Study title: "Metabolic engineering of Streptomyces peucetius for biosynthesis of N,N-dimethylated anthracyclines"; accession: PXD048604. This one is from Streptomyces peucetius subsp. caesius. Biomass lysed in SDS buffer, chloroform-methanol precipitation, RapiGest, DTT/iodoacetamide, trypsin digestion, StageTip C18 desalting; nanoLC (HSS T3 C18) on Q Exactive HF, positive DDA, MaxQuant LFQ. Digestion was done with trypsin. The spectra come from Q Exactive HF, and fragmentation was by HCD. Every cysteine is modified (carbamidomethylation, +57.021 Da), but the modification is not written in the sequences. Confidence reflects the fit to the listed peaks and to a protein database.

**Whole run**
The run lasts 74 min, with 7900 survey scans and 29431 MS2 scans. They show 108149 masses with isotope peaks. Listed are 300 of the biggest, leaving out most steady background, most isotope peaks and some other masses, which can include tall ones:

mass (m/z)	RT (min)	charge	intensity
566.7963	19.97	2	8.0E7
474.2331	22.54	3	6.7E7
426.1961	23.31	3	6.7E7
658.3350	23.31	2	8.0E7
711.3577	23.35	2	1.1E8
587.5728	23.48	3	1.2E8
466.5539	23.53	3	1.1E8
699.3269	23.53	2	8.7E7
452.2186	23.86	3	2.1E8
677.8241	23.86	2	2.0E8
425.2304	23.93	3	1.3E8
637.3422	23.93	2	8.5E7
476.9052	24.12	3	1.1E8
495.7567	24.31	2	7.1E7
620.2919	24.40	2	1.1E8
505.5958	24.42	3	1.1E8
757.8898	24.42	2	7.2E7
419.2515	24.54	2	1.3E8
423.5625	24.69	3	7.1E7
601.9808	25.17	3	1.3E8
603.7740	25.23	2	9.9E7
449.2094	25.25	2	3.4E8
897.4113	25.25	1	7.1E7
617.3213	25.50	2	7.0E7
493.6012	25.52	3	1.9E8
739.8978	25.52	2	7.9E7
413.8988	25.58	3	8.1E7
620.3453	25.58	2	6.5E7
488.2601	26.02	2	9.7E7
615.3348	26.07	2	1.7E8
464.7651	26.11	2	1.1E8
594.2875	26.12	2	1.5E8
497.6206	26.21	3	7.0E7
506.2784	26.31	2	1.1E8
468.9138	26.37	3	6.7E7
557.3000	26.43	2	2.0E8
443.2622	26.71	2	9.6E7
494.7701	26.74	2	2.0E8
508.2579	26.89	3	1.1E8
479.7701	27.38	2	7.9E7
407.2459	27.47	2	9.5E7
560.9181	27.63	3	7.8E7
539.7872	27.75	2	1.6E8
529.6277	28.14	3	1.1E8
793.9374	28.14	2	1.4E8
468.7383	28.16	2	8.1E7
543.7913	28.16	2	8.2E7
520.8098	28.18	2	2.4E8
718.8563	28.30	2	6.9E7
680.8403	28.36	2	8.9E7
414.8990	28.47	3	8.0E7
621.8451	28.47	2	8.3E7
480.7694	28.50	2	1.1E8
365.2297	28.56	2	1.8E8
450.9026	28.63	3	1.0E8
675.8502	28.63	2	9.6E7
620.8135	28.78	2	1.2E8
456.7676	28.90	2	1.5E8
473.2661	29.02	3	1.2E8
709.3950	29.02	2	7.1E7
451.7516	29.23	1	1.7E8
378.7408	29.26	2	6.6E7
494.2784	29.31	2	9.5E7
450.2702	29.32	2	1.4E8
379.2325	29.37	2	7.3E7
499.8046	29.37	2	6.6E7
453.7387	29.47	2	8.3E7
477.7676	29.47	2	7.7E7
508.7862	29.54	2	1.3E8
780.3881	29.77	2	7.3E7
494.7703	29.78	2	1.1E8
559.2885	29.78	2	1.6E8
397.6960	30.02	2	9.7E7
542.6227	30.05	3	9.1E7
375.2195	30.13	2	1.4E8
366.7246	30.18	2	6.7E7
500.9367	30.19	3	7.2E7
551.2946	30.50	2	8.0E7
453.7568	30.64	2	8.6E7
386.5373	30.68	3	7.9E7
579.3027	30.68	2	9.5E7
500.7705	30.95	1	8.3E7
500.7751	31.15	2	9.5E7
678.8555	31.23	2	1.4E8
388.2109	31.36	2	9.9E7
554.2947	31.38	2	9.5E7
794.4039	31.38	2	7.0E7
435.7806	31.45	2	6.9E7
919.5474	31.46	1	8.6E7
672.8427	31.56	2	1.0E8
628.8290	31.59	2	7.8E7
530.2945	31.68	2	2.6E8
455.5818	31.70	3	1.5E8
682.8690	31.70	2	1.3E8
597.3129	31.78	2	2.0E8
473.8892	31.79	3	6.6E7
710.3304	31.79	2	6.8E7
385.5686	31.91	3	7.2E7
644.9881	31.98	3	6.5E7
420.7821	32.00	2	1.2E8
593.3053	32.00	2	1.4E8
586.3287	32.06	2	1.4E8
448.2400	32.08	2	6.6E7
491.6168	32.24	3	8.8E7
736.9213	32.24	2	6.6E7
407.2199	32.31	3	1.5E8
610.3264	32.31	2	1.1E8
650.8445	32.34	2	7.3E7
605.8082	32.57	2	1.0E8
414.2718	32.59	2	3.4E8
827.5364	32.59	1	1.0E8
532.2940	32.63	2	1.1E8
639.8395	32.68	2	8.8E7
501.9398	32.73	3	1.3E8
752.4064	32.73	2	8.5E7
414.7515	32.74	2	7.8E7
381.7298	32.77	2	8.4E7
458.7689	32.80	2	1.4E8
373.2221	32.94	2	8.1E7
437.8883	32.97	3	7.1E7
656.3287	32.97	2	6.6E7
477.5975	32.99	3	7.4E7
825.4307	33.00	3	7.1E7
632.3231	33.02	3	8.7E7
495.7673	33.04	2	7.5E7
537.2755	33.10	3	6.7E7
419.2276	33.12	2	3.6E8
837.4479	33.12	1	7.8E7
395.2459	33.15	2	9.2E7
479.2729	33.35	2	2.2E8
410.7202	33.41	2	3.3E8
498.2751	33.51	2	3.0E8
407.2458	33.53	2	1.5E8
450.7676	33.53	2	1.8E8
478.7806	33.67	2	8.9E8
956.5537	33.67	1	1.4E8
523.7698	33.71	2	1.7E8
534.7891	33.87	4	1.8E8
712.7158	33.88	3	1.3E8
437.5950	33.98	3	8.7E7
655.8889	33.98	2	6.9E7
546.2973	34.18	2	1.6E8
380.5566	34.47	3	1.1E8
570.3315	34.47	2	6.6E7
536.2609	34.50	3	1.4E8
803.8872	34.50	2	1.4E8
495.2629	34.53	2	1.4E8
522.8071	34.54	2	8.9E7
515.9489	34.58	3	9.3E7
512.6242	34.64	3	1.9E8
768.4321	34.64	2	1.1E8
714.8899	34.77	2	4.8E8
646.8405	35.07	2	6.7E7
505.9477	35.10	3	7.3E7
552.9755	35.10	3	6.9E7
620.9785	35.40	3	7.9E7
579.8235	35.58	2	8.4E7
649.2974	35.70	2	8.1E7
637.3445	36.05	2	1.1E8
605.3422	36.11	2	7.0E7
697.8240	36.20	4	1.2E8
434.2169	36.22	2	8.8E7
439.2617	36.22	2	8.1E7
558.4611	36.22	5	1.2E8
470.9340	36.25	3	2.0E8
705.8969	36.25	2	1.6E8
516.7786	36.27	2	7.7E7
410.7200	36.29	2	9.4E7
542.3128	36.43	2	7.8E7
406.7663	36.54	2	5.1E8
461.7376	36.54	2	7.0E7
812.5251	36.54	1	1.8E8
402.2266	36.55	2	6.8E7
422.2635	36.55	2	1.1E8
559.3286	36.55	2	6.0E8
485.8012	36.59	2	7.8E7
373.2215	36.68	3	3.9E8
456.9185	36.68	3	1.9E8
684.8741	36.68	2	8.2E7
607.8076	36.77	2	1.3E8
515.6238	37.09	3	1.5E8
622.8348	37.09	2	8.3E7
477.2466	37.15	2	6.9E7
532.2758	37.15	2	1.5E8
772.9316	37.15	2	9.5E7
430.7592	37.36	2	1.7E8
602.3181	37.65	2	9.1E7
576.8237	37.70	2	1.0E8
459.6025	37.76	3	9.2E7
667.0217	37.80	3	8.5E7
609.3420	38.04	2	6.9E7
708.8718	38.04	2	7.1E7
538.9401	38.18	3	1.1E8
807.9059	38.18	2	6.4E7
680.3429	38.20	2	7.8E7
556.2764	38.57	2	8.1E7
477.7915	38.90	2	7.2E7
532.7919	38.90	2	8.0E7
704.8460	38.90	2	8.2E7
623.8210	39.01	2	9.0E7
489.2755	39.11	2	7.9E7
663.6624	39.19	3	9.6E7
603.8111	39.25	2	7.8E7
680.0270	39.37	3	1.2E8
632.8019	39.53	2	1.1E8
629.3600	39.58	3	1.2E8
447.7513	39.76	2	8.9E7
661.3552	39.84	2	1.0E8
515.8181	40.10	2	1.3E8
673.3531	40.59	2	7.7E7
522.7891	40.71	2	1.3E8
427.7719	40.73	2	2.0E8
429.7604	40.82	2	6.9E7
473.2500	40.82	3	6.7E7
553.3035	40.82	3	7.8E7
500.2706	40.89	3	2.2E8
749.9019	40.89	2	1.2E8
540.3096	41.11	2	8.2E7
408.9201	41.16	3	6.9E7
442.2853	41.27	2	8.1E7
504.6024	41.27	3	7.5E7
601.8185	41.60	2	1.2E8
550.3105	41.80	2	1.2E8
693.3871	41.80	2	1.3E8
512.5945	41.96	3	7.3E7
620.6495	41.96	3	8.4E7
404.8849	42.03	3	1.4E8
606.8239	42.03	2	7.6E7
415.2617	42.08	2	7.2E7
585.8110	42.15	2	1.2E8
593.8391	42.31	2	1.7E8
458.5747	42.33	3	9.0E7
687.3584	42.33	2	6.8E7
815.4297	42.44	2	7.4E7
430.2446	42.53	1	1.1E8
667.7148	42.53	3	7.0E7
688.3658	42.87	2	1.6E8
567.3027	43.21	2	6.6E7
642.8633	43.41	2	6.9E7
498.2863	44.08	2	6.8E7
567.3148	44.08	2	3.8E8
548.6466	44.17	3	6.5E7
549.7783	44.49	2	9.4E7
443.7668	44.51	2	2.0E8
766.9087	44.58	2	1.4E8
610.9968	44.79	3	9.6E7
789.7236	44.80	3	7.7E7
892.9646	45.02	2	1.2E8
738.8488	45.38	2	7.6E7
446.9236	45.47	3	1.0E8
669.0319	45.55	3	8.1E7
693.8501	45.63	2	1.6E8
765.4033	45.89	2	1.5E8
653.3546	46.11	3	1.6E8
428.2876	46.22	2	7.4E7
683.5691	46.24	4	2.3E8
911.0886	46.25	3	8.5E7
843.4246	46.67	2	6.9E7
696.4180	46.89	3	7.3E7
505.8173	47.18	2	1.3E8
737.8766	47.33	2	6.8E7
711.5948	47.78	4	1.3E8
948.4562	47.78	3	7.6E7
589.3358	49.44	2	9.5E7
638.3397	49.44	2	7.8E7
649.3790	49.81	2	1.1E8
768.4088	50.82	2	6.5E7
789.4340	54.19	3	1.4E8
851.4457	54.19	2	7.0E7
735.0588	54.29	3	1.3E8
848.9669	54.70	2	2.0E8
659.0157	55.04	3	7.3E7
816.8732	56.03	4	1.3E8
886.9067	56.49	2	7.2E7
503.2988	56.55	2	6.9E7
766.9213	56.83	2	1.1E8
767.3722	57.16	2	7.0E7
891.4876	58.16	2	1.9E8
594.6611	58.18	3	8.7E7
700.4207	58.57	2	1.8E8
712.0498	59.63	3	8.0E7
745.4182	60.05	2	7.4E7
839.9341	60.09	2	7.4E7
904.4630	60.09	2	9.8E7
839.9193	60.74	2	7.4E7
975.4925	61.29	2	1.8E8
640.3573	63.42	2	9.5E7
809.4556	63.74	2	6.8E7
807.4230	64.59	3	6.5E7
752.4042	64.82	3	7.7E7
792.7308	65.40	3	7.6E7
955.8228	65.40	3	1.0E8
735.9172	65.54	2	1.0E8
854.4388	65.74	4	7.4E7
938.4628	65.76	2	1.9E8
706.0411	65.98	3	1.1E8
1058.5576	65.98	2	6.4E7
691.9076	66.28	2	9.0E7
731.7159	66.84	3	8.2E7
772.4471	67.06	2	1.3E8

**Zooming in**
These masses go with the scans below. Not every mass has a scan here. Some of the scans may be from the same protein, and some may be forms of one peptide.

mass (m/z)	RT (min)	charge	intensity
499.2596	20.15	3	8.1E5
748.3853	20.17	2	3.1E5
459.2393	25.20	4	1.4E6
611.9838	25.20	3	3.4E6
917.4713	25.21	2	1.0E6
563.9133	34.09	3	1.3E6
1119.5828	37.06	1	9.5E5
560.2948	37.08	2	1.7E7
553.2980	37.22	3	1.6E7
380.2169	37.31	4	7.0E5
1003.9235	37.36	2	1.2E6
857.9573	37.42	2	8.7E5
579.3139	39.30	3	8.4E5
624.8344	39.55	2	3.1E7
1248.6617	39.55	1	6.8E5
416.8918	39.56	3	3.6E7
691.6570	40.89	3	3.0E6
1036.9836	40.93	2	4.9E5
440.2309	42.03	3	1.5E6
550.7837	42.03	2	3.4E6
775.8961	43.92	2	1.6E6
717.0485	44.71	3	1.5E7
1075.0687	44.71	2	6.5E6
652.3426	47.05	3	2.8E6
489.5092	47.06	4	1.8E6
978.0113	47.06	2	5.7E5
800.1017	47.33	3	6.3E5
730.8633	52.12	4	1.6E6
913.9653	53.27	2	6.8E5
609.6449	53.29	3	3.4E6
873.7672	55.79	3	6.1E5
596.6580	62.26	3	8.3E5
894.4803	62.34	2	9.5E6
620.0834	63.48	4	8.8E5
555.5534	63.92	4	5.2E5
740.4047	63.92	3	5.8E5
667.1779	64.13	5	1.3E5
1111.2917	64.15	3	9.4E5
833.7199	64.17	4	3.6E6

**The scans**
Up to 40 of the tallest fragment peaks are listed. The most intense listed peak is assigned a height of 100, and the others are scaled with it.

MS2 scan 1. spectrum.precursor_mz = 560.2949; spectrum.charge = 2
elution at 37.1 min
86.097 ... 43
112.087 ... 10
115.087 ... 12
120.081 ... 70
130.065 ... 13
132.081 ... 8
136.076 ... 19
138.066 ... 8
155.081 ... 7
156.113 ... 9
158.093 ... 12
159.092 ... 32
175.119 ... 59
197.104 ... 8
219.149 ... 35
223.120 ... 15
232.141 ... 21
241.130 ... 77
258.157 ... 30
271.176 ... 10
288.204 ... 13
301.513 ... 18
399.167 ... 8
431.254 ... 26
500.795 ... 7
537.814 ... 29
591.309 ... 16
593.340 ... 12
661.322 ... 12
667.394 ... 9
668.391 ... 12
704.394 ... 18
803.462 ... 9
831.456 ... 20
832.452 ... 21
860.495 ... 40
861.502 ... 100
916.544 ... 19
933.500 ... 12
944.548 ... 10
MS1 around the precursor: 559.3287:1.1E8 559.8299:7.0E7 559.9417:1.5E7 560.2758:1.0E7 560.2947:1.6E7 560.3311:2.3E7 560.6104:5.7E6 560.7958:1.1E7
Interpreted peaks: 86.097 -> L/I immonium; 112.087 -> R-NH3 immonium; 158.093 -> y1-NH3; 159.092 -> W immonium; 175.119 -> y1; 271.176 -> y2-NH3; 288.204 -> y2; 399.167 -> b3-NH3; 591.309 -> y5; 704.394 -> y6; 832.452 -> y7; 933.500 -> y8
Putative peptide: WTQLSSEIR, probability 0.99
Source protein: Adenosylhomocysteinase (ahcY, A0ABY6I9L0)

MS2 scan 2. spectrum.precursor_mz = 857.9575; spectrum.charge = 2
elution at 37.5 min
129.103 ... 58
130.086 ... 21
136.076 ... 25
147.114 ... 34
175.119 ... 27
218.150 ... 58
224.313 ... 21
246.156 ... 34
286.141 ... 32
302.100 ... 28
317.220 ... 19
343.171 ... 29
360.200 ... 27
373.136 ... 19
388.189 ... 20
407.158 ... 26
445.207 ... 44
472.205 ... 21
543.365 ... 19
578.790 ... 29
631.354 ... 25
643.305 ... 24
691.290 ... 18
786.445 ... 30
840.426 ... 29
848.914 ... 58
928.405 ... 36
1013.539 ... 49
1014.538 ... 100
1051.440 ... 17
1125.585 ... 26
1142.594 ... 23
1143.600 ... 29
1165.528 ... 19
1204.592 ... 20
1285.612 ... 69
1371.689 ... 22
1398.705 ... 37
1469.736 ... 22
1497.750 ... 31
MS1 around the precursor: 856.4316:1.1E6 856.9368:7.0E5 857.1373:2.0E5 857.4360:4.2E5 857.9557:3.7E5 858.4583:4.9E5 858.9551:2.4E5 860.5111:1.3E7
Interpreted peaks: none made
Putative peptide: unknown

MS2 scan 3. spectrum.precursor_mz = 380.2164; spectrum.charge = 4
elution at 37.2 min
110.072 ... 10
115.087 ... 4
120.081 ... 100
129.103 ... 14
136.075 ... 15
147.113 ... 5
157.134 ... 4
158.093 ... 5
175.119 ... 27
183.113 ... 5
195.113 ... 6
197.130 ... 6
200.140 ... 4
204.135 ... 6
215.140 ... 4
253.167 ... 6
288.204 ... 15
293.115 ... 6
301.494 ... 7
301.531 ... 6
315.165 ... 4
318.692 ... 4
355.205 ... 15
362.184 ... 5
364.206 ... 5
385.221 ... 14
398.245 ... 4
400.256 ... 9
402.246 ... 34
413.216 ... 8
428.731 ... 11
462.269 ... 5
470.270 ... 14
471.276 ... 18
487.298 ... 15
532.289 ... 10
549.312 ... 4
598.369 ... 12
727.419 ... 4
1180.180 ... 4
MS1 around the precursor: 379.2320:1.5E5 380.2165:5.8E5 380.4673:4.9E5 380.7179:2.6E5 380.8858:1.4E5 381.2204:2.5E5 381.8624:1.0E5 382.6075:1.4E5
Interpreted peaks: 120.081 -> F immonium; 158.093 -> y1-NH3; 175.119 -> y1; 200.140 -> internal-AK; 253.167 -> b2-NH3; 288.204 -> y2; 355.205 -> b6-H2O 2+; 364.206 -> b6 2+; 385.221 -> y3-NH3; 402.246 -> y3; 428.731 -> b7 2+; 470.270 -> b4; 532.289 -> y4-NH3; 549.312 -> y4; 598.369 -> b5; 727.419 -> b6
Putative peptide: LREAKEELFNLR, probability 0.99
Source protein: Large ribosomal subunit protein uL29 (rpmC, A0ABY6IA89)

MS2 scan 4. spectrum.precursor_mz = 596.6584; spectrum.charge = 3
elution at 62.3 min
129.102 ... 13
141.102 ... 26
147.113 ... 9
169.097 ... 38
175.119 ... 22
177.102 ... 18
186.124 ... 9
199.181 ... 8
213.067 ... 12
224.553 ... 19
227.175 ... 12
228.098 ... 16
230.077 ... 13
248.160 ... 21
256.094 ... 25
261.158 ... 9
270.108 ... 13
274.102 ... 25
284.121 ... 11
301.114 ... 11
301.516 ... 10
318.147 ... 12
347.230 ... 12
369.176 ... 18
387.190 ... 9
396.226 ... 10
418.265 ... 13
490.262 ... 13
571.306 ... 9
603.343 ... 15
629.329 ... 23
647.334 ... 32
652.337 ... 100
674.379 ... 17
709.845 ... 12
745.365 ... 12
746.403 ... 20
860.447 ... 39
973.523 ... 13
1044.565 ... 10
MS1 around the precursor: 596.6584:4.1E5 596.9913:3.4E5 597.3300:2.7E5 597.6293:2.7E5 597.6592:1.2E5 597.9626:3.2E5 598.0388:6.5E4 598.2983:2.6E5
Interpreted peaks: 129.102 -> y1-H2O; 147.113 -> y1; 248.160 -> y2; 256.094 -> b3-H2O; 274.102 -> b3; 301.114 -> internal-NDA; 347.230 -> y3; 369.176 -> b4-H2O; 387.190 -> b4; 396.226 -> internal-PAIN; 418.265 -> y4; 571.306 -> y11 2+; 629.329 -> b6-H2O; 647.334 -> b6; 746.403 -> y7; 860.447 -> y8; 973.523 -> y9; 1044.565 -> y10
Putative peptide: DGTLLFPAINVNDAVTK, probability 0.99
Source protein: Adenosylhomocysteinase (ahcY, A0ABY6I9L0)

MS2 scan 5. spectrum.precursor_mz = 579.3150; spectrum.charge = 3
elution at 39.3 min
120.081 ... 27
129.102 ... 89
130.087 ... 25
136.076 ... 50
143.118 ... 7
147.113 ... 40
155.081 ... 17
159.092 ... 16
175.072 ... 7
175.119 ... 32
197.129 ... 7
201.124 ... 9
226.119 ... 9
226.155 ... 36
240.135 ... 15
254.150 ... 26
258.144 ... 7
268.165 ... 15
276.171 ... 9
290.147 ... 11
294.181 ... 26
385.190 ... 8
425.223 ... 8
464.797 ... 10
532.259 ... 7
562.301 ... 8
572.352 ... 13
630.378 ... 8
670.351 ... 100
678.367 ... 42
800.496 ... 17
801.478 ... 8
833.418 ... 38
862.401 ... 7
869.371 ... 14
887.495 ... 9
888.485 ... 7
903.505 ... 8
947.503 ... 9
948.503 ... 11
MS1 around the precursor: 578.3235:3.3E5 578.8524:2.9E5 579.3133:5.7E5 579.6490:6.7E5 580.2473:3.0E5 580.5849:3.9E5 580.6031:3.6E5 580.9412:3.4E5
Interpreted peaks: 120.081 -> F immonium; 129.102 -> y1-H2O; 130.087 -> y1-NH3; 136.076 -> Y immonium; 147.113 -> y1; 155.081 -> internal-PG; 226.155 -> internal-PK; 254.150 -> internal-PGV; 276.171 -> y2-H2O; 294.181 -> y2; 385.190 -> internal-PGVM; 425.223 -> y3; 532.259 -> internal-PGVMF; 670.351 -> b6; 678.367 -> y6; 833.418 -> b7; 903.505 -> y8
Putative peptide: IRDVADYPKPGVMFK, probability 0.90

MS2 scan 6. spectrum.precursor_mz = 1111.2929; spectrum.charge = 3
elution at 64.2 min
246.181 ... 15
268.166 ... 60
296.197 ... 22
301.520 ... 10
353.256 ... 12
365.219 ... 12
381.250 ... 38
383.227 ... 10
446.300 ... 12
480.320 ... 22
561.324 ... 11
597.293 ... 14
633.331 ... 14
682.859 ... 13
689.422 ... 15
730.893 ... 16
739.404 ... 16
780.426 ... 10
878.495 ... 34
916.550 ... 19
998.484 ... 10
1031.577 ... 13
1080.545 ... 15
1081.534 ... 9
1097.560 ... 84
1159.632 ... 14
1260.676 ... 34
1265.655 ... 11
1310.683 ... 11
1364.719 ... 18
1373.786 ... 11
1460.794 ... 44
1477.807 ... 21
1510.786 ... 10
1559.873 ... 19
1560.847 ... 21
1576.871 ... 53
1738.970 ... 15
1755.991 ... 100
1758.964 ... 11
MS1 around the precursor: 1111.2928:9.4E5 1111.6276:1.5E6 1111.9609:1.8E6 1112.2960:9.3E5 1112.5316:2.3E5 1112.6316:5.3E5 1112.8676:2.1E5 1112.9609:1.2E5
Interpreted peaks: 246.181 -> y2; 268.166 -> internal-VPA; 296.197 -> internal-VPV; 381.250 -> internal-PAVL; 383.227 -> internal-PVVS; 446.300 -> y4; 480.320 -> internal-PAVLV; 561.324 -> y5; 633.331 -> b13 2+; 682.859 -> b14 2+; 689.422 -> y6; 730.893 -> y13 2+; 739.404 -> b15 2+; 780.426 -> y14 2+; 878.495 -> y16 2+; 916.550 -> y8; 998.484 -> b10; 1031.577 -> y9; 1080.545 -> b11-NH3; 1097.560 -> b11; 1159.632 -> y10; 1260.676 -> y11; 1265.655 -> b13; 1364.719 -> b14; 1373.786 -> y12; 1460.794 -> y13; 1477.807 -> b15; 1559.873 -> y14; 1576.871 -> b16; 1738.970 -> y16-NH3; 1755.991 -> y16
Putative peptide: AKVDSPTNQGVPAVLVPVVSLTQDNIKDTVVK, probability 0.99

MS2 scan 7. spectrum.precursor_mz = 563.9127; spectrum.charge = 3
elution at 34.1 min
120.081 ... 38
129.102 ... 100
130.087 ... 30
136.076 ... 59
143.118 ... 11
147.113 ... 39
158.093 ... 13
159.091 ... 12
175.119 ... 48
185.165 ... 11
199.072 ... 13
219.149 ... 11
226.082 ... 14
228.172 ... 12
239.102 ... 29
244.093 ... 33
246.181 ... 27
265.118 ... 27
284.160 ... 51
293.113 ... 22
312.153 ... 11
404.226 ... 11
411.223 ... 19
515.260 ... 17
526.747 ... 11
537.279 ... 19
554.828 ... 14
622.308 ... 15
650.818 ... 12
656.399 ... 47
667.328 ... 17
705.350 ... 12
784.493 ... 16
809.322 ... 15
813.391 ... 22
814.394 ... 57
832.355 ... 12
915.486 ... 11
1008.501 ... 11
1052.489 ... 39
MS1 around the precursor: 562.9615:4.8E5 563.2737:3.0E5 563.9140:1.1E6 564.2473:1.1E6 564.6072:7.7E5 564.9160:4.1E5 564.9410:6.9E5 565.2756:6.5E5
Interpreted peaks: none made
Putative peptide: no peptide assigned

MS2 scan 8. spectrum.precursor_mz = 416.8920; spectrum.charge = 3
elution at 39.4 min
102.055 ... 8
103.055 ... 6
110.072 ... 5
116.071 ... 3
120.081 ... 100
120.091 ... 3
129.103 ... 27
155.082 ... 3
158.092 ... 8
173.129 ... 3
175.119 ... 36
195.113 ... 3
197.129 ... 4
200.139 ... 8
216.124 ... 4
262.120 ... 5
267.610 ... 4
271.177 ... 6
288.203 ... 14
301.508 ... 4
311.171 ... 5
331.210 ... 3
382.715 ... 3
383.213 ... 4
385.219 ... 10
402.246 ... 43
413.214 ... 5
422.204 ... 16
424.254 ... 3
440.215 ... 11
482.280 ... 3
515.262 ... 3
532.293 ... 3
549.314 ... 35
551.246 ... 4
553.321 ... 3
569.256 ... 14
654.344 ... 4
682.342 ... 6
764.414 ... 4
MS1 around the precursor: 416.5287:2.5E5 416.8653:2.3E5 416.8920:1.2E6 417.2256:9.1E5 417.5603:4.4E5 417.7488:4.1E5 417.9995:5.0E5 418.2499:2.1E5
Compared with scan 3, this peptide measures about 269.18 Da lighter. Recurring here: scan 3's y1, y2, y3 and y4.
Interpreted peaks: 102.055 -> a1; 120.081 -> F immonium; 158.092 -> y1-NH3; 175.119 -> y1; 200.139 -> internal-AK; 262.120 -> internal-FN; 271.177 -> y2-NH3; 288.203 -> y2; 311.171 -> b3-H2O; 385.219 -> y3-NH3; 402.246 -> y3; 440.215 -> b4-H2O; 532.293 -> y4-NH3; 549.314 -> y4; 569.256 -> b5-H2O; 682.342 -> b6-H2O
Putative peptide: EAKEELFNLR, probability 0.90
Source protein: Large ribosomal subunit protein uL29 (rpmC, A0ABY6IA89)
Likely also present: KLPLPGIANPNAVAHR [z=4] - 383.213 -> y3; 482.280 -> y4; 553.321 -> y5; 764.414 -> y7

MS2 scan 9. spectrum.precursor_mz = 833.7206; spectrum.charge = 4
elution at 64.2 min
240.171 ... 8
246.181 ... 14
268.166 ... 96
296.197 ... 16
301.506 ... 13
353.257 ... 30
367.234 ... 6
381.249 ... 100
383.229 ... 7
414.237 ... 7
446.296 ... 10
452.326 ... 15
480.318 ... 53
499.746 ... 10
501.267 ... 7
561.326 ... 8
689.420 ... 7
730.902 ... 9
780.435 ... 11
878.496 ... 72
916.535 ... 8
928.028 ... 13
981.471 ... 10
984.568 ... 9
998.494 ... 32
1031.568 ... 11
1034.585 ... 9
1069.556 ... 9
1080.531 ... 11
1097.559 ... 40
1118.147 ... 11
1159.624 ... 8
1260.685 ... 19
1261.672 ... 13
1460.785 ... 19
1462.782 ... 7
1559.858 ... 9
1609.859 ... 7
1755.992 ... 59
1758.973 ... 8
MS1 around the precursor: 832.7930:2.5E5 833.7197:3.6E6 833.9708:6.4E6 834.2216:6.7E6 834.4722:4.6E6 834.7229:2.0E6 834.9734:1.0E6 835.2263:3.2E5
The same neutral mass as scan 6, at another charge and at about the same time. Shared peaks include scan 6's y10, y11, y13, y13 2+, y14, y14 2+, y16 and y16 2+.
Interpreted peaks: 246.181 -> y2; 268.166 -> internal-VPA; 296.197 -> internal-VPV; 367.234 -> internal-VPAV; 381.249 -> internal-PAVL; 383.229 -> internal-PVVS; 414.237 -> b4; 446.296 -> y4; 480.318 -> internal-PAVLV; 499.746 -> b10 2+; 501.267 -> b5; 561.326 -> y5; 689.420 -> y6; 730.902 -> y13 2+; 780.435 -> y14 2+; 878.496 -> y16 2+; 916.535 -> y8; 928.028 -> y17 2+; 981.471 -> b10-NH3; 984.568 -> y18 2+; 998.494 -> b10; 1031.568 -> y9; 1069.556 -> a11; 1080.531 -> b11-NH3; 1097.559 -> b11; 1118.147 -> y21 2+; 1159.624 -> y10; 1260.685 -> y11; 1460.785 -> y13; 1559.858 -> y14; 1755.992 -> y16
Putative peptide: AKVDSPTNQGVPAVLVPVVSLTQDNIKDTVVK, probability 0.99

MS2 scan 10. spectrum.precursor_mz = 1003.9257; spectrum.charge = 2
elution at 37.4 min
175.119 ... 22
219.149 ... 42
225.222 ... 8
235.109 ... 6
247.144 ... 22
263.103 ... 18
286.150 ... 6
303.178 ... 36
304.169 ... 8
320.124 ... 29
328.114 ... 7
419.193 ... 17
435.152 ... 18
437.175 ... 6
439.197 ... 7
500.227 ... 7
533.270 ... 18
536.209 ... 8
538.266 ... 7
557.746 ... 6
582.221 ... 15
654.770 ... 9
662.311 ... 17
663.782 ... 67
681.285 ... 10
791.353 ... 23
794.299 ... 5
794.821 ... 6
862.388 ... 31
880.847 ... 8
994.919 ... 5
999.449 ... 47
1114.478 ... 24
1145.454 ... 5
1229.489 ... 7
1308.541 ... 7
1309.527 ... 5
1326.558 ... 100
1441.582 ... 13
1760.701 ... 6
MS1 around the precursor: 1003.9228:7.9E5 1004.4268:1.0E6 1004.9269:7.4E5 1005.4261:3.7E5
Interpreted peaks: 175.119 -> y1; 219.149 -> a2; 235.109 -> internal-DF-CO; 247.144 -> b2; 263.103 -> internal-DF; 303.178 -> y2; 304.169 -> b3; 320.124 -> internal-FGD; 328.114 -> internal-DPD; 419.193 -> b4; 435.152 -> internal-GDFD; 500.227 -> y8 2+; 533.270 -> y4; 536.209 -> internal-PDDHA; 557.746 -> y9 2+; 662.311 -> y5; 663.782 -> y11 2+; 681.285 -> b6; 791.353 -> y6; 862.388 -> y7; 880.847 -> y15 2+; 994.919 -> prec-H2O 2+; 999.449 -> y8; 1114.478 -> y9; 1145.454 -> b10; 1308.541 -> y11-H2O; 1309.527 -> y11-NH3; 1326.558 -> y11; 1441.582 -> y12; 1760.701 -> y15
Putative peptide: VFGDFDPDDHAEETEQR, probability 0.99

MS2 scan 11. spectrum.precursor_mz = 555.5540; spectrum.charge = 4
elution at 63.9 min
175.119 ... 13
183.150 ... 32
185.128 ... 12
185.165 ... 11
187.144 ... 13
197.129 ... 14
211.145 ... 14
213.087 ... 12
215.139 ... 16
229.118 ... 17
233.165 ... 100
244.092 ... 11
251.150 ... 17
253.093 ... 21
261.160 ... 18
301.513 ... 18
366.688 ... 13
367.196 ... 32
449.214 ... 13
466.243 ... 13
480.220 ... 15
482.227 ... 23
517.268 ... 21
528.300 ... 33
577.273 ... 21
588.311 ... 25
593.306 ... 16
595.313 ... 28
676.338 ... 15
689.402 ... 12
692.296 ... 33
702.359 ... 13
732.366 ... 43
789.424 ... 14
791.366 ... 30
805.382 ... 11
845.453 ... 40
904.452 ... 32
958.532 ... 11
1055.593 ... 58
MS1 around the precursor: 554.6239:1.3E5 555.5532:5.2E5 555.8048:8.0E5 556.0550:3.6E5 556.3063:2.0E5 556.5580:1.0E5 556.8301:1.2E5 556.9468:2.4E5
Interpreted peaks: 183.150 -> internal-LP-CO; 197.129 -> internal-PV; 211.145 -> internal-LP; 213.087 -> internal-DP; 229.118 -> internal-LD; 233.165 -> a2; 244.092 -> internal-DGA; 251.150 -> internal-LH; 253.093 -> internal-HD; 261.160 -> b2; 366.688 -> y6 2+; 367.196 -> y3; 449.214 -> internal-DPVH; 482.227 -> y4; 517.268 -> b10-H2O 2+; 528.300 -> y9 2+; 577.273 -> internal-PVHDGA; 595.313 -> y5; 689.402 -> internal-PILHLN(+0.98); 732.366 -> y6; 845.453 -> y7; 958.532 -> y8; 1055.593 -> y9
Putative peptide: FLDPVHDGAVLPILHLN(+0.98)GYK, probability 0.90

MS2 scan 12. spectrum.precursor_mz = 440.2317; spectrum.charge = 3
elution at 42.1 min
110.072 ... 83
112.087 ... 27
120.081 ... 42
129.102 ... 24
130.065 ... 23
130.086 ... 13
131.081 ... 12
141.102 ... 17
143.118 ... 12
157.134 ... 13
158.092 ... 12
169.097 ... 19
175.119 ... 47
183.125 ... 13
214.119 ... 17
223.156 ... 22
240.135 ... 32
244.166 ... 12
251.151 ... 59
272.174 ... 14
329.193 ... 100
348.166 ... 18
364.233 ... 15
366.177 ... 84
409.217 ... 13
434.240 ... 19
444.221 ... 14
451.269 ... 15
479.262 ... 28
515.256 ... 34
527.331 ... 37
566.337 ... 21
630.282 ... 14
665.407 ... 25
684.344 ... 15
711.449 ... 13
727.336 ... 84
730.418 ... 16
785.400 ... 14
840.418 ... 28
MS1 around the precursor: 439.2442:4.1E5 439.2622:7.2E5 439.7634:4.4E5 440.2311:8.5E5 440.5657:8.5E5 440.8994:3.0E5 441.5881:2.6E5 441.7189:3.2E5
Interpreted peaks: 110.072 -> H immonium; 112.087 -> R-NH3 immonium; 158.092 -> y1-NH3; 175.119 -> y1; 223.156 -> internal-LH-CO; 240.135 -> b4 2+; 251.151 -> internal-LH; 272.174 -> y2; 329.193 -> y3; 364.233 -> internal-LHL; 366.177 -> internal-DLH; 444.221 -> y4; 451.269 -> a4; 479.262 -> b4; 515.256 -> y5; 630.282 -> y6; 727.336 -> y7; 840.418 -> y8
Putative peptide: IDLHLPDADGPR, probability 0.95

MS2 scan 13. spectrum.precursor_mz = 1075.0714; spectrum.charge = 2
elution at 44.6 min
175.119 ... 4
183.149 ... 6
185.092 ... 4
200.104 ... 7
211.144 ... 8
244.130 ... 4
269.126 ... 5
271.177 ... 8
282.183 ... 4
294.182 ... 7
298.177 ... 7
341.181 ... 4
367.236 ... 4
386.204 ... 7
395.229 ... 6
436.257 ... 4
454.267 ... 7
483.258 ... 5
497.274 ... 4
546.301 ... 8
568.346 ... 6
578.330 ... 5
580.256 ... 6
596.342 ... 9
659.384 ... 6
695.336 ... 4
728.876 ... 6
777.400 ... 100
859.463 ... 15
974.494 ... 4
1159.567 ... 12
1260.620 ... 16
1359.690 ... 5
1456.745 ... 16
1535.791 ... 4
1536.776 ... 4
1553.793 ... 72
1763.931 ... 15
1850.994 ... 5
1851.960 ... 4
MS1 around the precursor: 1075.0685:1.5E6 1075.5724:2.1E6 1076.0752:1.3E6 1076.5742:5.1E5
Interpreted peaks: 175.119 -> y1; 183.149 -> internal-PL-CO; 185.092 -> internal-SP; 200.104 -> b3; 211.144 -> internal-PL; 244.130 -> internal-GVS; 294.182 -> internal-PPV; 298.177 -> internal-SPL; 341.181 -> internal-GVSP; 386.204 -> b5; 395.229 -> internal-SPLP; 483.258 -> b6; 546.301 -> y5; 568.346 -> a7; 578.330 -> b7-H2O; 596.342 -> b7; 659.384 -> y6; 728.876 -> y14 2+; 777.400 -> y15 2+; 859.463 -> y8; 974.494 -> y9; 1159.567 -> y11; 1260.620 -> y12; 1359.690 -> y13; 1456.745 -> y14; 1535.791 -> y15-H2O; 1536.776 -> y15-NH3; 1553.793 -> y15; 1763.931 -> y17
Putative peptide: AAGVSPLPPVTGQDAEISGVQR, probability 0.99

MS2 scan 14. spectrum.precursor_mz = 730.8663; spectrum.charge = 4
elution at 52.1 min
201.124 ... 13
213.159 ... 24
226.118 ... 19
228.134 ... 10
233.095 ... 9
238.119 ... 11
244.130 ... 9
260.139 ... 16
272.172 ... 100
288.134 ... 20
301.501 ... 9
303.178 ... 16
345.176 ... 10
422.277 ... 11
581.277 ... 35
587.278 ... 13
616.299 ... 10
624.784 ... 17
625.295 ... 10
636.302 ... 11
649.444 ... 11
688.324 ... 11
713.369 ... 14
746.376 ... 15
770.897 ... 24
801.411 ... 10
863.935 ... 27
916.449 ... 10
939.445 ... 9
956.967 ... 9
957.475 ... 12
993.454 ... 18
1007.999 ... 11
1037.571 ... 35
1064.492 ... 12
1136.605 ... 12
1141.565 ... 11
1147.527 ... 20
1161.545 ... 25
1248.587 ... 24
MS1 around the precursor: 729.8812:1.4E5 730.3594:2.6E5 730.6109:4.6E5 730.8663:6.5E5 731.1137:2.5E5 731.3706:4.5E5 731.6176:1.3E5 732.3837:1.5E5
Interpreted peaks: 422.277 -> y3; 649.444 -> y5; 713.369 -> y13 2+; 770.897 -> y14 2+; 863.935 -> y15 2+; 956.967 -> y16 2+; 957.475 -> y16 2+ isotope; 1037.571 -> y9
Putative peptide: SSSGELSGTVTWWDTSTVGSEDKVFKK via the M+2 peak, probability 0.90

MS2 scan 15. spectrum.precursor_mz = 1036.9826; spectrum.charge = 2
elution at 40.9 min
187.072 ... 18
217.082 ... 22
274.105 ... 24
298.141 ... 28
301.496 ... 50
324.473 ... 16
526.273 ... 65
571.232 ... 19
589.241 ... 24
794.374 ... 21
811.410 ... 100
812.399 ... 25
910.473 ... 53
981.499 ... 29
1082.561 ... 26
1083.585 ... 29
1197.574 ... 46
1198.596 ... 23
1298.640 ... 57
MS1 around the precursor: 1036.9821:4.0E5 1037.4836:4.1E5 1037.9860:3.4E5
Interpreted peaks: 187.072 -> internal-GE; 217.082 -> b2; 274.105 -> internal-SGE; 298.141 -> b3-H2O; 526.273 -> y5; 571.232 -> b6-H2O; 589.241 -> b6; 794.374 -> y8-NH3; 811.410 -> y8; 910.473 -> y9; 981.499 -> y10; 1082.561 -> y11; 1197.574 -> y12; 1298.640 -> y13
Putative peptide: DTVSGEWTDTAVGLDGNHAK, probability 0.90

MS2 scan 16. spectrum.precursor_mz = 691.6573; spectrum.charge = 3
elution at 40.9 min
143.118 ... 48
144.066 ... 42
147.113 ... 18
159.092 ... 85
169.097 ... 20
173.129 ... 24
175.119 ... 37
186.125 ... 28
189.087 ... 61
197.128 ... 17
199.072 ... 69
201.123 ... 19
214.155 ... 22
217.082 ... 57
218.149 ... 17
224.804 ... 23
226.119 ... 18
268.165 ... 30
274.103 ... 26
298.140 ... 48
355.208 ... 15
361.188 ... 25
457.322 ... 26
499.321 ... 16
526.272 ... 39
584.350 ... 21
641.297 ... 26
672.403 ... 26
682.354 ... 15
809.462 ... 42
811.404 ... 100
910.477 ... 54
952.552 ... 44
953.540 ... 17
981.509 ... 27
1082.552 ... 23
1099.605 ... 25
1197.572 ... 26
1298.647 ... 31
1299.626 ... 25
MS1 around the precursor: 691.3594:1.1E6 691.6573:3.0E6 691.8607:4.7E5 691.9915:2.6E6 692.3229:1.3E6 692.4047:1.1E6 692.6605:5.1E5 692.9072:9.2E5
The same neutral mass as scan 15, in a different charge state and at about the same time. Shared peaks include that scan's b2, y5, y8, y9, y10, y11 and y12.
Interpreted peaks: 147.113 -> y1; 159.092 -> W immonium; 189.087 -> a2; 199.072 -> b2-H2O; 201.123 -> y2-NH3; 217.082 -> b2; 218.149 -> y2; 274.103 -> internal-SGE; 298.140 -> b3-H2O; 355.208 -> y3; 526.272 -> y5; 641.297 -> y6; 811.404 -> y8; 910.477 -> y9; 981.509 -> y10; 1082.552 -> y11; 1197.572 -> y12
Putative peptide: DTVSGEWTDTAVGLDGNHAK, probability 0.99

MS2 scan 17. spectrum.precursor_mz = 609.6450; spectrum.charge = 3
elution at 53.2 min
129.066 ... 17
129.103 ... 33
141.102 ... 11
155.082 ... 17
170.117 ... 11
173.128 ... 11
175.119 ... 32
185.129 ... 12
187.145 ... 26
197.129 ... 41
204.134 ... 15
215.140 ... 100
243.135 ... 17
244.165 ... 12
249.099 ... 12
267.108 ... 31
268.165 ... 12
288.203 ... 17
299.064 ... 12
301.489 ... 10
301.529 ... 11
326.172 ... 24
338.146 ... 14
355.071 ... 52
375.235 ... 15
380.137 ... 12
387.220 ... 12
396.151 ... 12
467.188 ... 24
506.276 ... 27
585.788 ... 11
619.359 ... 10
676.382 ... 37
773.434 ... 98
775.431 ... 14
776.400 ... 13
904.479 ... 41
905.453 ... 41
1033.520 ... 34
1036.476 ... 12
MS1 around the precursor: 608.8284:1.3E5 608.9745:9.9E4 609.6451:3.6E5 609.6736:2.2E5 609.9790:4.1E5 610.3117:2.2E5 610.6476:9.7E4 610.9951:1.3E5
Interpreted peaks: 155.082 -> internal-PG; 175.119 -> y1; 185.129 -> internal-LA; 215.140 -> a2; 243.135 -> b2; 249.099 -> internal-EH-H2O; 267.108 -> internal-EH; 268.165 -> internal-PGL; 288.203 -> y2; 326.172 -> b3-H2O; 338.146 -> internal-AEH; 375.235 -> y3; 387.220 -> y7 2+; 396.151 -> internal-EHE; 467.188 -> internal-AEHE; 506.276 -> y4; 585.788 -> y10 2+; 619.359 -> y5; 676.382 -> y6; 773.434 -> y7; 776.400 -> b7-H2O; 904.479 -> y8; 1033.520 -> y9; 1036.476 -> b9-H2O
Putative peptide: EITLAEHEMPGLMSIR, probability 0.98
Source protein: Adenosylhomocysteinase (ahcY, A0ABY6I9L0)

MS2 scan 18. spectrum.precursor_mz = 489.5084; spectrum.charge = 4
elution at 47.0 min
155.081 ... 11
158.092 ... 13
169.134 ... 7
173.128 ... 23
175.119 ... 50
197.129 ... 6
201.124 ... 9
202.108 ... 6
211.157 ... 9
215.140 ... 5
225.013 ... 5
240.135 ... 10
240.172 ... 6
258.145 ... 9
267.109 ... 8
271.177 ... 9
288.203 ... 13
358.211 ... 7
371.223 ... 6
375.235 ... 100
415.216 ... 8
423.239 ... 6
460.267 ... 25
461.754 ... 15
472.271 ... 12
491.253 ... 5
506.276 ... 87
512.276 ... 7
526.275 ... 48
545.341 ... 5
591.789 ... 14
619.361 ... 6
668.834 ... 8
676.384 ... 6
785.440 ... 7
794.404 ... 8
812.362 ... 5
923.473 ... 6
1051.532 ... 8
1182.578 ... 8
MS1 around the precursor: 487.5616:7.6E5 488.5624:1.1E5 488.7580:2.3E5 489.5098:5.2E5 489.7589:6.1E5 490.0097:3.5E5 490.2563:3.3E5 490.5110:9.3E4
Against scan 17, the neutral mass is about 128.09 Da heavier. The peaks in common include scan 17's y1, y2, y3, y4, y5 and y6.
Interpreted peaks: 155.081 -> internal-PG; 158.092 -> y1-NH3; 173.128 -> internal-SI-CO; 175.119 -> y1; 197.129 -> internal-IT-H2O; 201.124 -> internal-SI; 215.140 -> internal-IT; 240.135 -> b2-H2O; 258.145 -> b2; 267.109 -> internal-EH; 271.177 -> y2-NH3; 288.203 -> y2; 358.211 -> y3-NH3; 375.235 -> y3; 415.216 -> internal-TLAE; 461.754 -> b8 2+; 472.271 -> b4; 506.276 -> y4; 526.275 -> b9 2+; 591.789 -> b10 2+; 619.361 -> y5; 668.834 -> b12 2+; 676.384 -> y6; 785.440 -> b7; 1051.532 -> b9; 1182.578 -> b10
Putative peptide: KEITLAEHEMPGLMSIR, probability 0.99
Source protein: Adenosylhomocysteinase (ahcY, A0ABY6I9L0)

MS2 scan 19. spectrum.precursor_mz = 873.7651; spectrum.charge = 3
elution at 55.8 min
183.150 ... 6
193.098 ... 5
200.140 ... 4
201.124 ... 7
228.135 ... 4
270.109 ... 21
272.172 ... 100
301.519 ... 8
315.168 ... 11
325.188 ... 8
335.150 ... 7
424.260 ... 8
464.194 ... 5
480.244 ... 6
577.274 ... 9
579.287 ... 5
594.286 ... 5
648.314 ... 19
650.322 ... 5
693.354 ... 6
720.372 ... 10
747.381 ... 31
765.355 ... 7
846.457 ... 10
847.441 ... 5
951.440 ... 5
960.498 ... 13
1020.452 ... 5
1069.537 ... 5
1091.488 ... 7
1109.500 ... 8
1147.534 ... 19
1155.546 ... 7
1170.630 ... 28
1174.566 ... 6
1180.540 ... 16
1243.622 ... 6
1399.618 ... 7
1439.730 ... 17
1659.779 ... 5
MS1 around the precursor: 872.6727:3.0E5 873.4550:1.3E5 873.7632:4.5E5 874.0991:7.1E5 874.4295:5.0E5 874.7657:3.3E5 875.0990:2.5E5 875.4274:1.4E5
Interpreted peaks: 200.140 -> internal-LN-CO; 228.135 -> internal-LN; 270.109 -> internal-PGD; 325.188 -> internal-PLN; 335.150 -> y2; 464.194 -> y3; 480.244 -> internal-PGDPL; 577.274 -> y4; 579.287 -> b6; 594.286 -> internal-PGDPLN; 648.314 -> y5; 650.322 -> b7; 720.372 -> y13 2+; 747.381 -> y6; 765.355 -> b8; 846.457 -> y7; 951.440 -> b9; 960.498 -> y8; 1020.452 -> b10-H2O; 1069.537 -> b22-H2O 2+; 1091.488 -> b11-H2O; 1109.500 -> b11; 1170.630 -> y10; 1180.540 -> b12; 1439.730 -> y13; 1659.779 -> b17
Putative peptide: VVDGHAADWSAAPGDPLNVVALECR, probability 0.99

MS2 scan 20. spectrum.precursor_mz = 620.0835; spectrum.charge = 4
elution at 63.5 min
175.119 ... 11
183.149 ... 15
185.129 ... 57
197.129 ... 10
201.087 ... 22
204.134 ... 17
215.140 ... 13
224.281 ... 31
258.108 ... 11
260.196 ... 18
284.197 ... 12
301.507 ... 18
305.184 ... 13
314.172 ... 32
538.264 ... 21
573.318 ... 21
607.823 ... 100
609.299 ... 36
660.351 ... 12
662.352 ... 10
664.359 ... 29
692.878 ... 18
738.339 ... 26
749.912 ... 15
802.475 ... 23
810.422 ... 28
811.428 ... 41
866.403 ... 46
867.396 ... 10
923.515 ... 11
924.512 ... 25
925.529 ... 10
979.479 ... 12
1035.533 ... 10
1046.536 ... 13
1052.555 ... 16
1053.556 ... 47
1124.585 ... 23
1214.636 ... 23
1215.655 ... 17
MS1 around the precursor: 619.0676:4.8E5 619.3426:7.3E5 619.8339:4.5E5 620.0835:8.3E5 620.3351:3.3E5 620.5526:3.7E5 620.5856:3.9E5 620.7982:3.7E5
Interpreted peaks: 185.129 -> internal-LA; 197.129 -> internal-LT-H2O; 201.087 -> internal-AE; 204.134 -> y2; 215.140 -> internal-LT; 258.108 -> internal-EQ; 284.197 -> internal-LLG; 305.184 -> y3; 314.172 -> internal-LAE; 538.264 -> b5; 607.823 -> y11 2+; 609.299 -> b6; 664.359 -> y12 2+; 692.878 -> y13 2+; 738.339 -> b7; 802.475 -> y7; 866.403 -> b8; 979.479 -> b9; 1046.536 -> y9; 1214.636 -> y11
Putative peptide: HSLAEAEQLLGLPAEDVRELTGK via the M+1 peak, probability 0.99

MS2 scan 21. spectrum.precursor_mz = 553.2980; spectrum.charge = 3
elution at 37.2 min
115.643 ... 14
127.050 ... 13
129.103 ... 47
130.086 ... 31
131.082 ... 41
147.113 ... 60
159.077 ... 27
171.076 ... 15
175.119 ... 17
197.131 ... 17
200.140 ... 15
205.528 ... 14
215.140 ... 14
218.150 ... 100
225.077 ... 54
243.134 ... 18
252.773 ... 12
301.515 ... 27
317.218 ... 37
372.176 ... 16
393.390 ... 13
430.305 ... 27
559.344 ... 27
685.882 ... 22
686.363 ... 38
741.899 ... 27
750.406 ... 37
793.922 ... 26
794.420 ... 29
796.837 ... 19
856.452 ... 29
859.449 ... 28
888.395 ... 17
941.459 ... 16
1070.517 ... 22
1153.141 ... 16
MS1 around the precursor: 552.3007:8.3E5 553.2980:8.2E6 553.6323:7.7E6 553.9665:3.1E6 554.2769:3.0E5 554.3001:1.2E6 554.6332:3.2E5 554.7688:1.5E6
Interpreted peaks: 129.103 -> y1-H2O; 130.086 -> y1-NH3; 131.082 -> a2; 147.113 -> y1; 159.077 -> b2; 200.140 -> y2-H2O; 215.140 -> internal-EL-CO; 218.150 -> y2; 243.134 -> internal-EL; 317.218 -> y3; 372.176 -> internal-EEL; 430.305 -> y4; 559.344 -> y5; 685.882 -> y12 2+; 741.899 -> y13-NH3 2+; 750.406 -> y13 2+; 793.922 -> y14 2+; 794.420 -> y14 2+ isotope; 856.452 -> b8; 859.449 -> y8
Putative peptide: ASELRELGNEELVAK, probability 0.99
Source protein: Large ribosomal subunit protein uL29 (rpmC, A0ABY6IA89)

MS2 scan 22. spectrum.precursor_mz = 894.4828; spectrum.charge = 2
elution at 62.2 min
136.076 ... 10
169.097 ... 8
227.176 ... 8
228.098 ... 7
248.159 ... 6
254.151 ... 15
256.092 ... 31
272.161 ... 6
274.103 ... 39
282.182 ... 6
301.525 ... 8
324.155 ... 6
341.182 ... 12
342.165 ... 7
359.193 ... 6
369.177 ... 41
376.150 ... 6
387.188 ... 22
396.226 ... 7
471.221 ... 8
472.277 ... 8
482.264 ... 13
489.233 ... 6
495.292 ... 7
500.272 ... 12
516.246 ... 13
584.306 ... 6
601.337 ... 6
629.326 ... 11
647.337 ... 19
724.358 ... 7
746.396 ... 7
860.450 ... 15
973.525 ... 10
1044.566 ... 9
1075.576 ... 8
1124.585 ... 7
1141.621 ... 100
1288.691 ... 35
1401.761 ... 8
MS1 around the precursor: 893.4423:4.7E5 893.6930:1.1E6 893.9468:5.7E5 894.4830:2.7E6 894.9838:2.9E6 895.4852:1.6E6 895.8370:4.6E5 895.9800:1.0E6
Same neutral mass as scan 4, in a different charge state and at about the same time. Recurring here: scan 4's b3, b4, b6, y2, y7, y8, y9 and y10.
Interpreted peaks: 169.097 -> internal-PA; 227.176 -> internal-LL; 248.159 -> y2; 254.151 -> internal-GTL-H2O; 256.092 -> b3-H2O; 272.161 -> internal-GTL; 274.103 -> b3; 282.182 -> internal-PAI; 359.193 -> a4; 369.177 -> b4-H2O; 387.188 -> b4; 396.226 -> internal-PAIN; 472.277 -> a5; 482.264 -> b5-H2O; 495.292 -> internal-PAINV; 500.272 -> b5; 629.326 -> b6-H2O; 647.337 -> b6; 746.396 -> y7; 860.450 -> y8; 973.525 -> y9; 1044.566 -> y10; 1124.585 -> b11-NH3; 1141.621 -> b11; 1288.691 -> y12; 1401.761 -> y13
Putative peptide: DGTLLFPAINVNDAVTK, probability 0.99
Source protein: Adenosylhomocysteinase (ahcY, A0ABY6I9L0)

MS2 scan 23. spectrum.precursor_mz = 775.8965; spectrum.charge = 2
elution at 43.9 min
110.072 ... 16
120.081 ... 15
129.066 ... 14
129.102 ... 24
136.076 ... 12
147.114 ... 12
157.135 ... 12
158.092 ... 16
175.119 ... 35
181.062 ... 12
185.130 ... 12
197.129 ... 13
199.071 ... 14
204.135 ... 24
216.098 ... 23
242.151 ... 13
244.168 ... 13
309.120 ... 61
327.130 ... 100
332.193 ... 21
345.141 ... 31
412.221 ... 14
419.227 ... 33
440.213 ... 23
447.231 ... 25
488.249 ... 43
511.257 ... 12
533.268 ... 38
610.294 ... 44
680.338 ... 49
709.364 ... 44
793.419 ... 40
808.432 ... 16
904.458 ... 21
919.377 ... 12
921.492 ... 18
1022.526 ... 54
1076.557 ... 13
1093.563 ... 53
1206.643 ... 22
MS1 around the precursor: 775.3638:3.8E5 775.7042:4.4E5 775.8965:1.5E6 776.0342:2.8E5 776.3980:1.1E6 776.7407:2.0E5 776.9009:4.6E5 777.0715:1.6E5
Interpreted peaks: 120.081 -> F immonium; 129.066 -> internal-GA; 129.102 -> y1-H2O; 147.114 -> y1; 157.135 -> internal-LA-CO; 185.130 -> internal-LA; 199.071 -> b2-H2O; 204.135 -> y2; 216.098 -> internal-SQ; 242.151 -> internal-QL; 327.130 -> b3-H2O; 332.193 -> y4; 345.141 -> b3; 419.227 -> y5; 440.213 -> b4-H2O; 511.257 -> b5-H2O; 533.268 -> y6; 680.338 -> y7; 793.419 -> y8; 904.458 -> y9-NH3; 1022.526 -> y10; 1093.563 -> y11; 1206.643 -> y12
Putative peptide: ESQLATQLFNSGAGK, probability 0.99
Likely also present: AVHTAFGLDSDSDEAVVYGGTGR [z=3] - 175.119 -> y1; 447.231 -> y5; 610.294 -> y6; 709.364 -> y7; 808.432 -> y8

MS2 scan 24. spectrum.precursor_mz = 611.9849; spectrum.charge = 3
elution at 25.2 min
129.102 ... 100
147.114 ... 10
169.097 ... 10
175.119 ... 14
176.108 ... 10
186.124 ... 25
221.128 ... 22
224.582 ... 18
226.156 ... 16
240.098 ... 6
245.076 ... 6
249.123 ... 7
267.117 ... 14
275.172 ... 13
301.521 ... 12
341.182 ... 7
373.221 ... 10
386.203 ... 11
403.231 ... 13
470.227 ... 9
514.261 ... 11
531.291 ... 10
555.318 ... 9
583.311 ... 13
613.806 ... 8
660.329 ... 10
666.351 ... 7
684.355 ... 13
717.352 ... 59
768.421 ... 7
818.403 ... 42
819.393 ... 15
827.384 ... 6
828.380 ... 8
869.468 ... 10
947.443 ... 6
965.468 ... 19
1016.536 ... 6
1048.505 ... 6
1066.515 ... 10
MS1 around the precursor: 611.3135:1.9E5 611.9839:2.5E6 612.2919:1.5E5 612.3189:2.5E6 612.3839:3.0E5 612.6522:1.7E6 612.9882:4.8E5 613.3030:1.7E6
Interpreted peaks: 129.102 -> y1-H2O; 147.114 -> y1; 169.097 -> b2-NH3; 186.124 -> b2; 221.128 -> internal-TF-CO; 226.156 -> internal-KP; 245.076 -> internal-DE; 249.123 -> internal-TF; 275.172 -> y3; 341.182 -> internal-PKD; 386.203 -> y4-NH3; 403.231 -> y4; 470.227 -> internal-PKDE; 514.261 -> y5-NH3; 531.291 -> y5; 583.311 -> internal-PKDEI; 660.329 -> y6; 684.355 -> internal-PKDEIT; 717.352 -> y7; 768.421 -> b7; 818.403 -> y8; 869.468 -> b8; 947.443 -> y9-H2O; 965.468 -> y9; 1016.536 -> b9; 1048.505 -> y10-H2O; 1066.515 -> y10
Putative peptide: GKPKDEITFTGEQQGAK, probability 0.99

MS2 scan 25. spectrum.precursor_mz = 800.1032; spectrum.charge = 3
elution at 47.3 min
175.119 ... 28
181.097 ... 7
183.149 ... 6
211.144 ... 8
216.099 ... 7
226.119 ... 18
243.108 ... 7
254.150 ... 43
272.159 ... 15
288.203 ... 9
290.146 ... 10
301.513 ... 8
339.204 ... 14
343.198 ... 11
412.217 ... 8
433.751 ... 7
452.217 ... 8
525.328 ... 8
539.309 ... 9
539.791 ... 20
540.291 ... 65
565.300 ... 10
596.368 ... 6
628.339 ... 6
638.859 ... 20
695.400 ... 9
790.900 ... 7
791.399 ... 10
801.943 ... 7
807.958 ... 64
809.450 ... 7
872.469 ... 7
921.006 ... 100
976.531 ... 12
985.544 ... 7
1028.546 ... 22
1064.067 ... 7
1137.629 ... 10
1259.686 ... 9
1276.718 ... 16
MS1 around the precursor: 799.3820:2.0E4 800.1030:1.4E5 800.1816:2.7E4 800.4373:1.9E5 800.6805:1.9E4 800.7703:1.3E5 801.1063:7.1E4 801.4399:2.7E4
Interpreted peaks: none made
Putative peptide: no confident match

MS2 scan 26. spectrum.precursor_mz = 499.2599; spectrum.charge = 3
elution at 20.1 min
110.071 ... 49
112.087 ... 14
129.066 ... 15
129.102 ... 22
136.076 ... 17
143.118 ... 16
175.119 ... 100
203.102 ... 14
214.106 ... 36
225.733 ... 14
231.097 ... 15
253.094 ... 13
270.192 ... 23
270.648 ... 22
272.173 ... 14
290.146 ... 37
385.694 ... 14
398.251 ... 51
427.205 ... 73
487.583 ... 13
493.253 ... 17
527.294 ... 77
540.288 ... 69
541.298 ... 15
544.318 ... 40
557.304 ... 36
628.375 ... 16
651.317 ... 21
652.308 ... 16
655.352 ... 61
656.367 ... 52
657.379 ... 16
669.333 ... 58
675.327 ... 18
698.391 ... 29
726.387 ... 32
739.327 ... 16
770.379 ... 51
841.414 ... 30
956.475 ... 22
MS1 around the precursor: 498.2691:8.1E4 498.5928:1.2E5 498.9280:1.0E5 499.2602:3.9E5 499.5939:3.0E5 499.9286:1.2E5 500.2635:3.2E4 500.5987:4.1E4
Interpreted peaks: 110.071 -> H immonium; 112.087 -> R-NH3 immonium; 175.119 -> y1; 203.102 -> internal-TE-CO; 214.106 -> y3 2+; 231.097 -> internal-TE; 253.094 -> internal-HD; 270.192 -> b2; 270.648 -> y4 2+; 290.146 -> y2; 385.694 -> y6 2+; 398.251 -> b3; 427.205 -> y3; 493.253 -> prec-H2O 3+; 527.294 -> b4; 540.288 -> y4; 651.317 -> y5-H2O; 652.308 -> y5-NH3; 655.352 -> b5; 669.333 -> y5; 698.391 -> a6; 726.387 -> b6; 770.379 -> y6; 841.414 -> y7; 956.475 -> b8
Putative peptide: RLQEQATELHDR, probability 0.99

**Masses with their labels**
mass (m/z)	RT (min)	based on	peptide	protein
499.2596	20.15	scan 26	RLQEQATELHDR	-
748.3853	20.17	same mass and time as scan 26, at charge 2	RLQEQATELHDR	-
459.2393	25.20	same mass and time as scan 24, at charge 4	GKPKDEITFTGEQQGAK	-
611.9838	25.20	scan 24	GKPKDEITFTGEQQGAK	-
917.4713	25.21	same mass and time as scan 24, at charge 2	GKPKDEITFTGEQQGAK	-
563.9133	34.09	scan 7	unknown	-
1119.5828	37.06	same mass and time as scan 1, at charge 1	WTQLSSEIR	ahcY
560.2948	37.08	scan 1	WTQLSSEIR	ahcY
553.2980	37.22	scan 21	ASELRELGNEELVAK	rpmC
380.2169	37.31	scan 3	LREAKEELFNLR	rpmC
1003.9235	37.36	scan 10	VFGDFDPDDHAEETEQR	-
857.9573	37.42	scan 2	unknown	-
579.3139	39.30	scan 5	IRDVADYPKPGVMFK	-
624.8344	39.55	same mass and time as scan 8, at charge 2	EAKEELFNLR	rpmC
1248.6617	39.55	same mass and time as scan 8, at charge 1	EAKEELFNLR	rpmC
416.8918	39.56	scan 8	EAKEELFNLR	rpmC
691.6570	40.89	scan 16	DTVSGEWTDTAVGLDGNHAK	-
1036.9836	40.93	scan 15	DTVSGEWTDTAVGLDGNHAK	-
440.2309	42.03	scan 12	IDLHLPDADGPR	-
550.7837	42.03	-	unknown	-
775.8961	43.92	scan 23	ESQLATQLFNSGAGK	-
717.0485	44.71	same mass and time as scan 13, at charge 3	AAGVSPLPPVTGQDAEISGVQR	-
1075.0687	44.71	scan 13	AAGVSPLPPVTGQDAEISGVQR	-
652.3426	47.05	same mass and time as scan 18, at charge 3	KEITLAEHEMPGLMSIR	ahcY
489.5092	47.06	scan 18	KEITLAEHEMPGLMSIR	ahcY
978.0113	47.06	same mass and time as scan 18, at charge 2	KEITLAEHEMPGLMSIR	ahcY
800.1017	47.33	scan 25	unknown	-
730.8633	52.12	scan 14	SSSGELSGTVTWWDTSTVGSEDKVFKK via the M+2 peak	-
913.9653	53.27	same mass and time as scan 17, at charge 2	EITLAEHEMPGLMSIR	ahcY
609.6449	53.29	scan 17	EITLAEHEMPGLMSIR	ahcY
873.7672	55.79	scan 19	VVDGHAADWSAAPGDPLNVVALECR	-
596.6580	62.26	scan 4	DGTLLFPAINVNDAVTK	ahcY
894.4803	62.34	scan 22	DGTLLFPAINVNDAVTK	ahcY
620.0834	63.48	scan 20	HSLAEAEQLLGLPAEDVRELTGK via the M+1 peak	-
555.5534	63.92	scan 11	FLDPVHDGAVLPILHLN(+0.98)GYK	-
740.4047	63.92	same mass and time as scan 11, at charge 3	FLDPVHDGAVLPILHLN(+0.98)GYK	-
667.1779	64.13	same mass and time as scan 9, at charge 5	AKVDSPTNQGVPAVLVPVVSLTQDNIKDTVVK	-
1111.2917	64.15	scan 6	AKVDSPTNQGVPAVLVPVVSLTQDNIKDTVVK	-
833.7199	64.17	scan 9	AKVDSPTNQGVPAVLVPVVSLTQDNIKDTVVK	-

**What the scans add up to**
- Scans 1, 4, 17, 18 and 22: 4 peptides of Adenosylhomocysteinase (ahcY, A0ABY6I9L0). These scans cover residues 23-39, 195-203 and 222-238 of its 485 residues.
- Scans 3, 8 and 21: 3 peptides of Large ribosomal subunit protein uL29 (rpmC, A0ABY6IA89). These scans cover residues 7-33 of its 74 residues.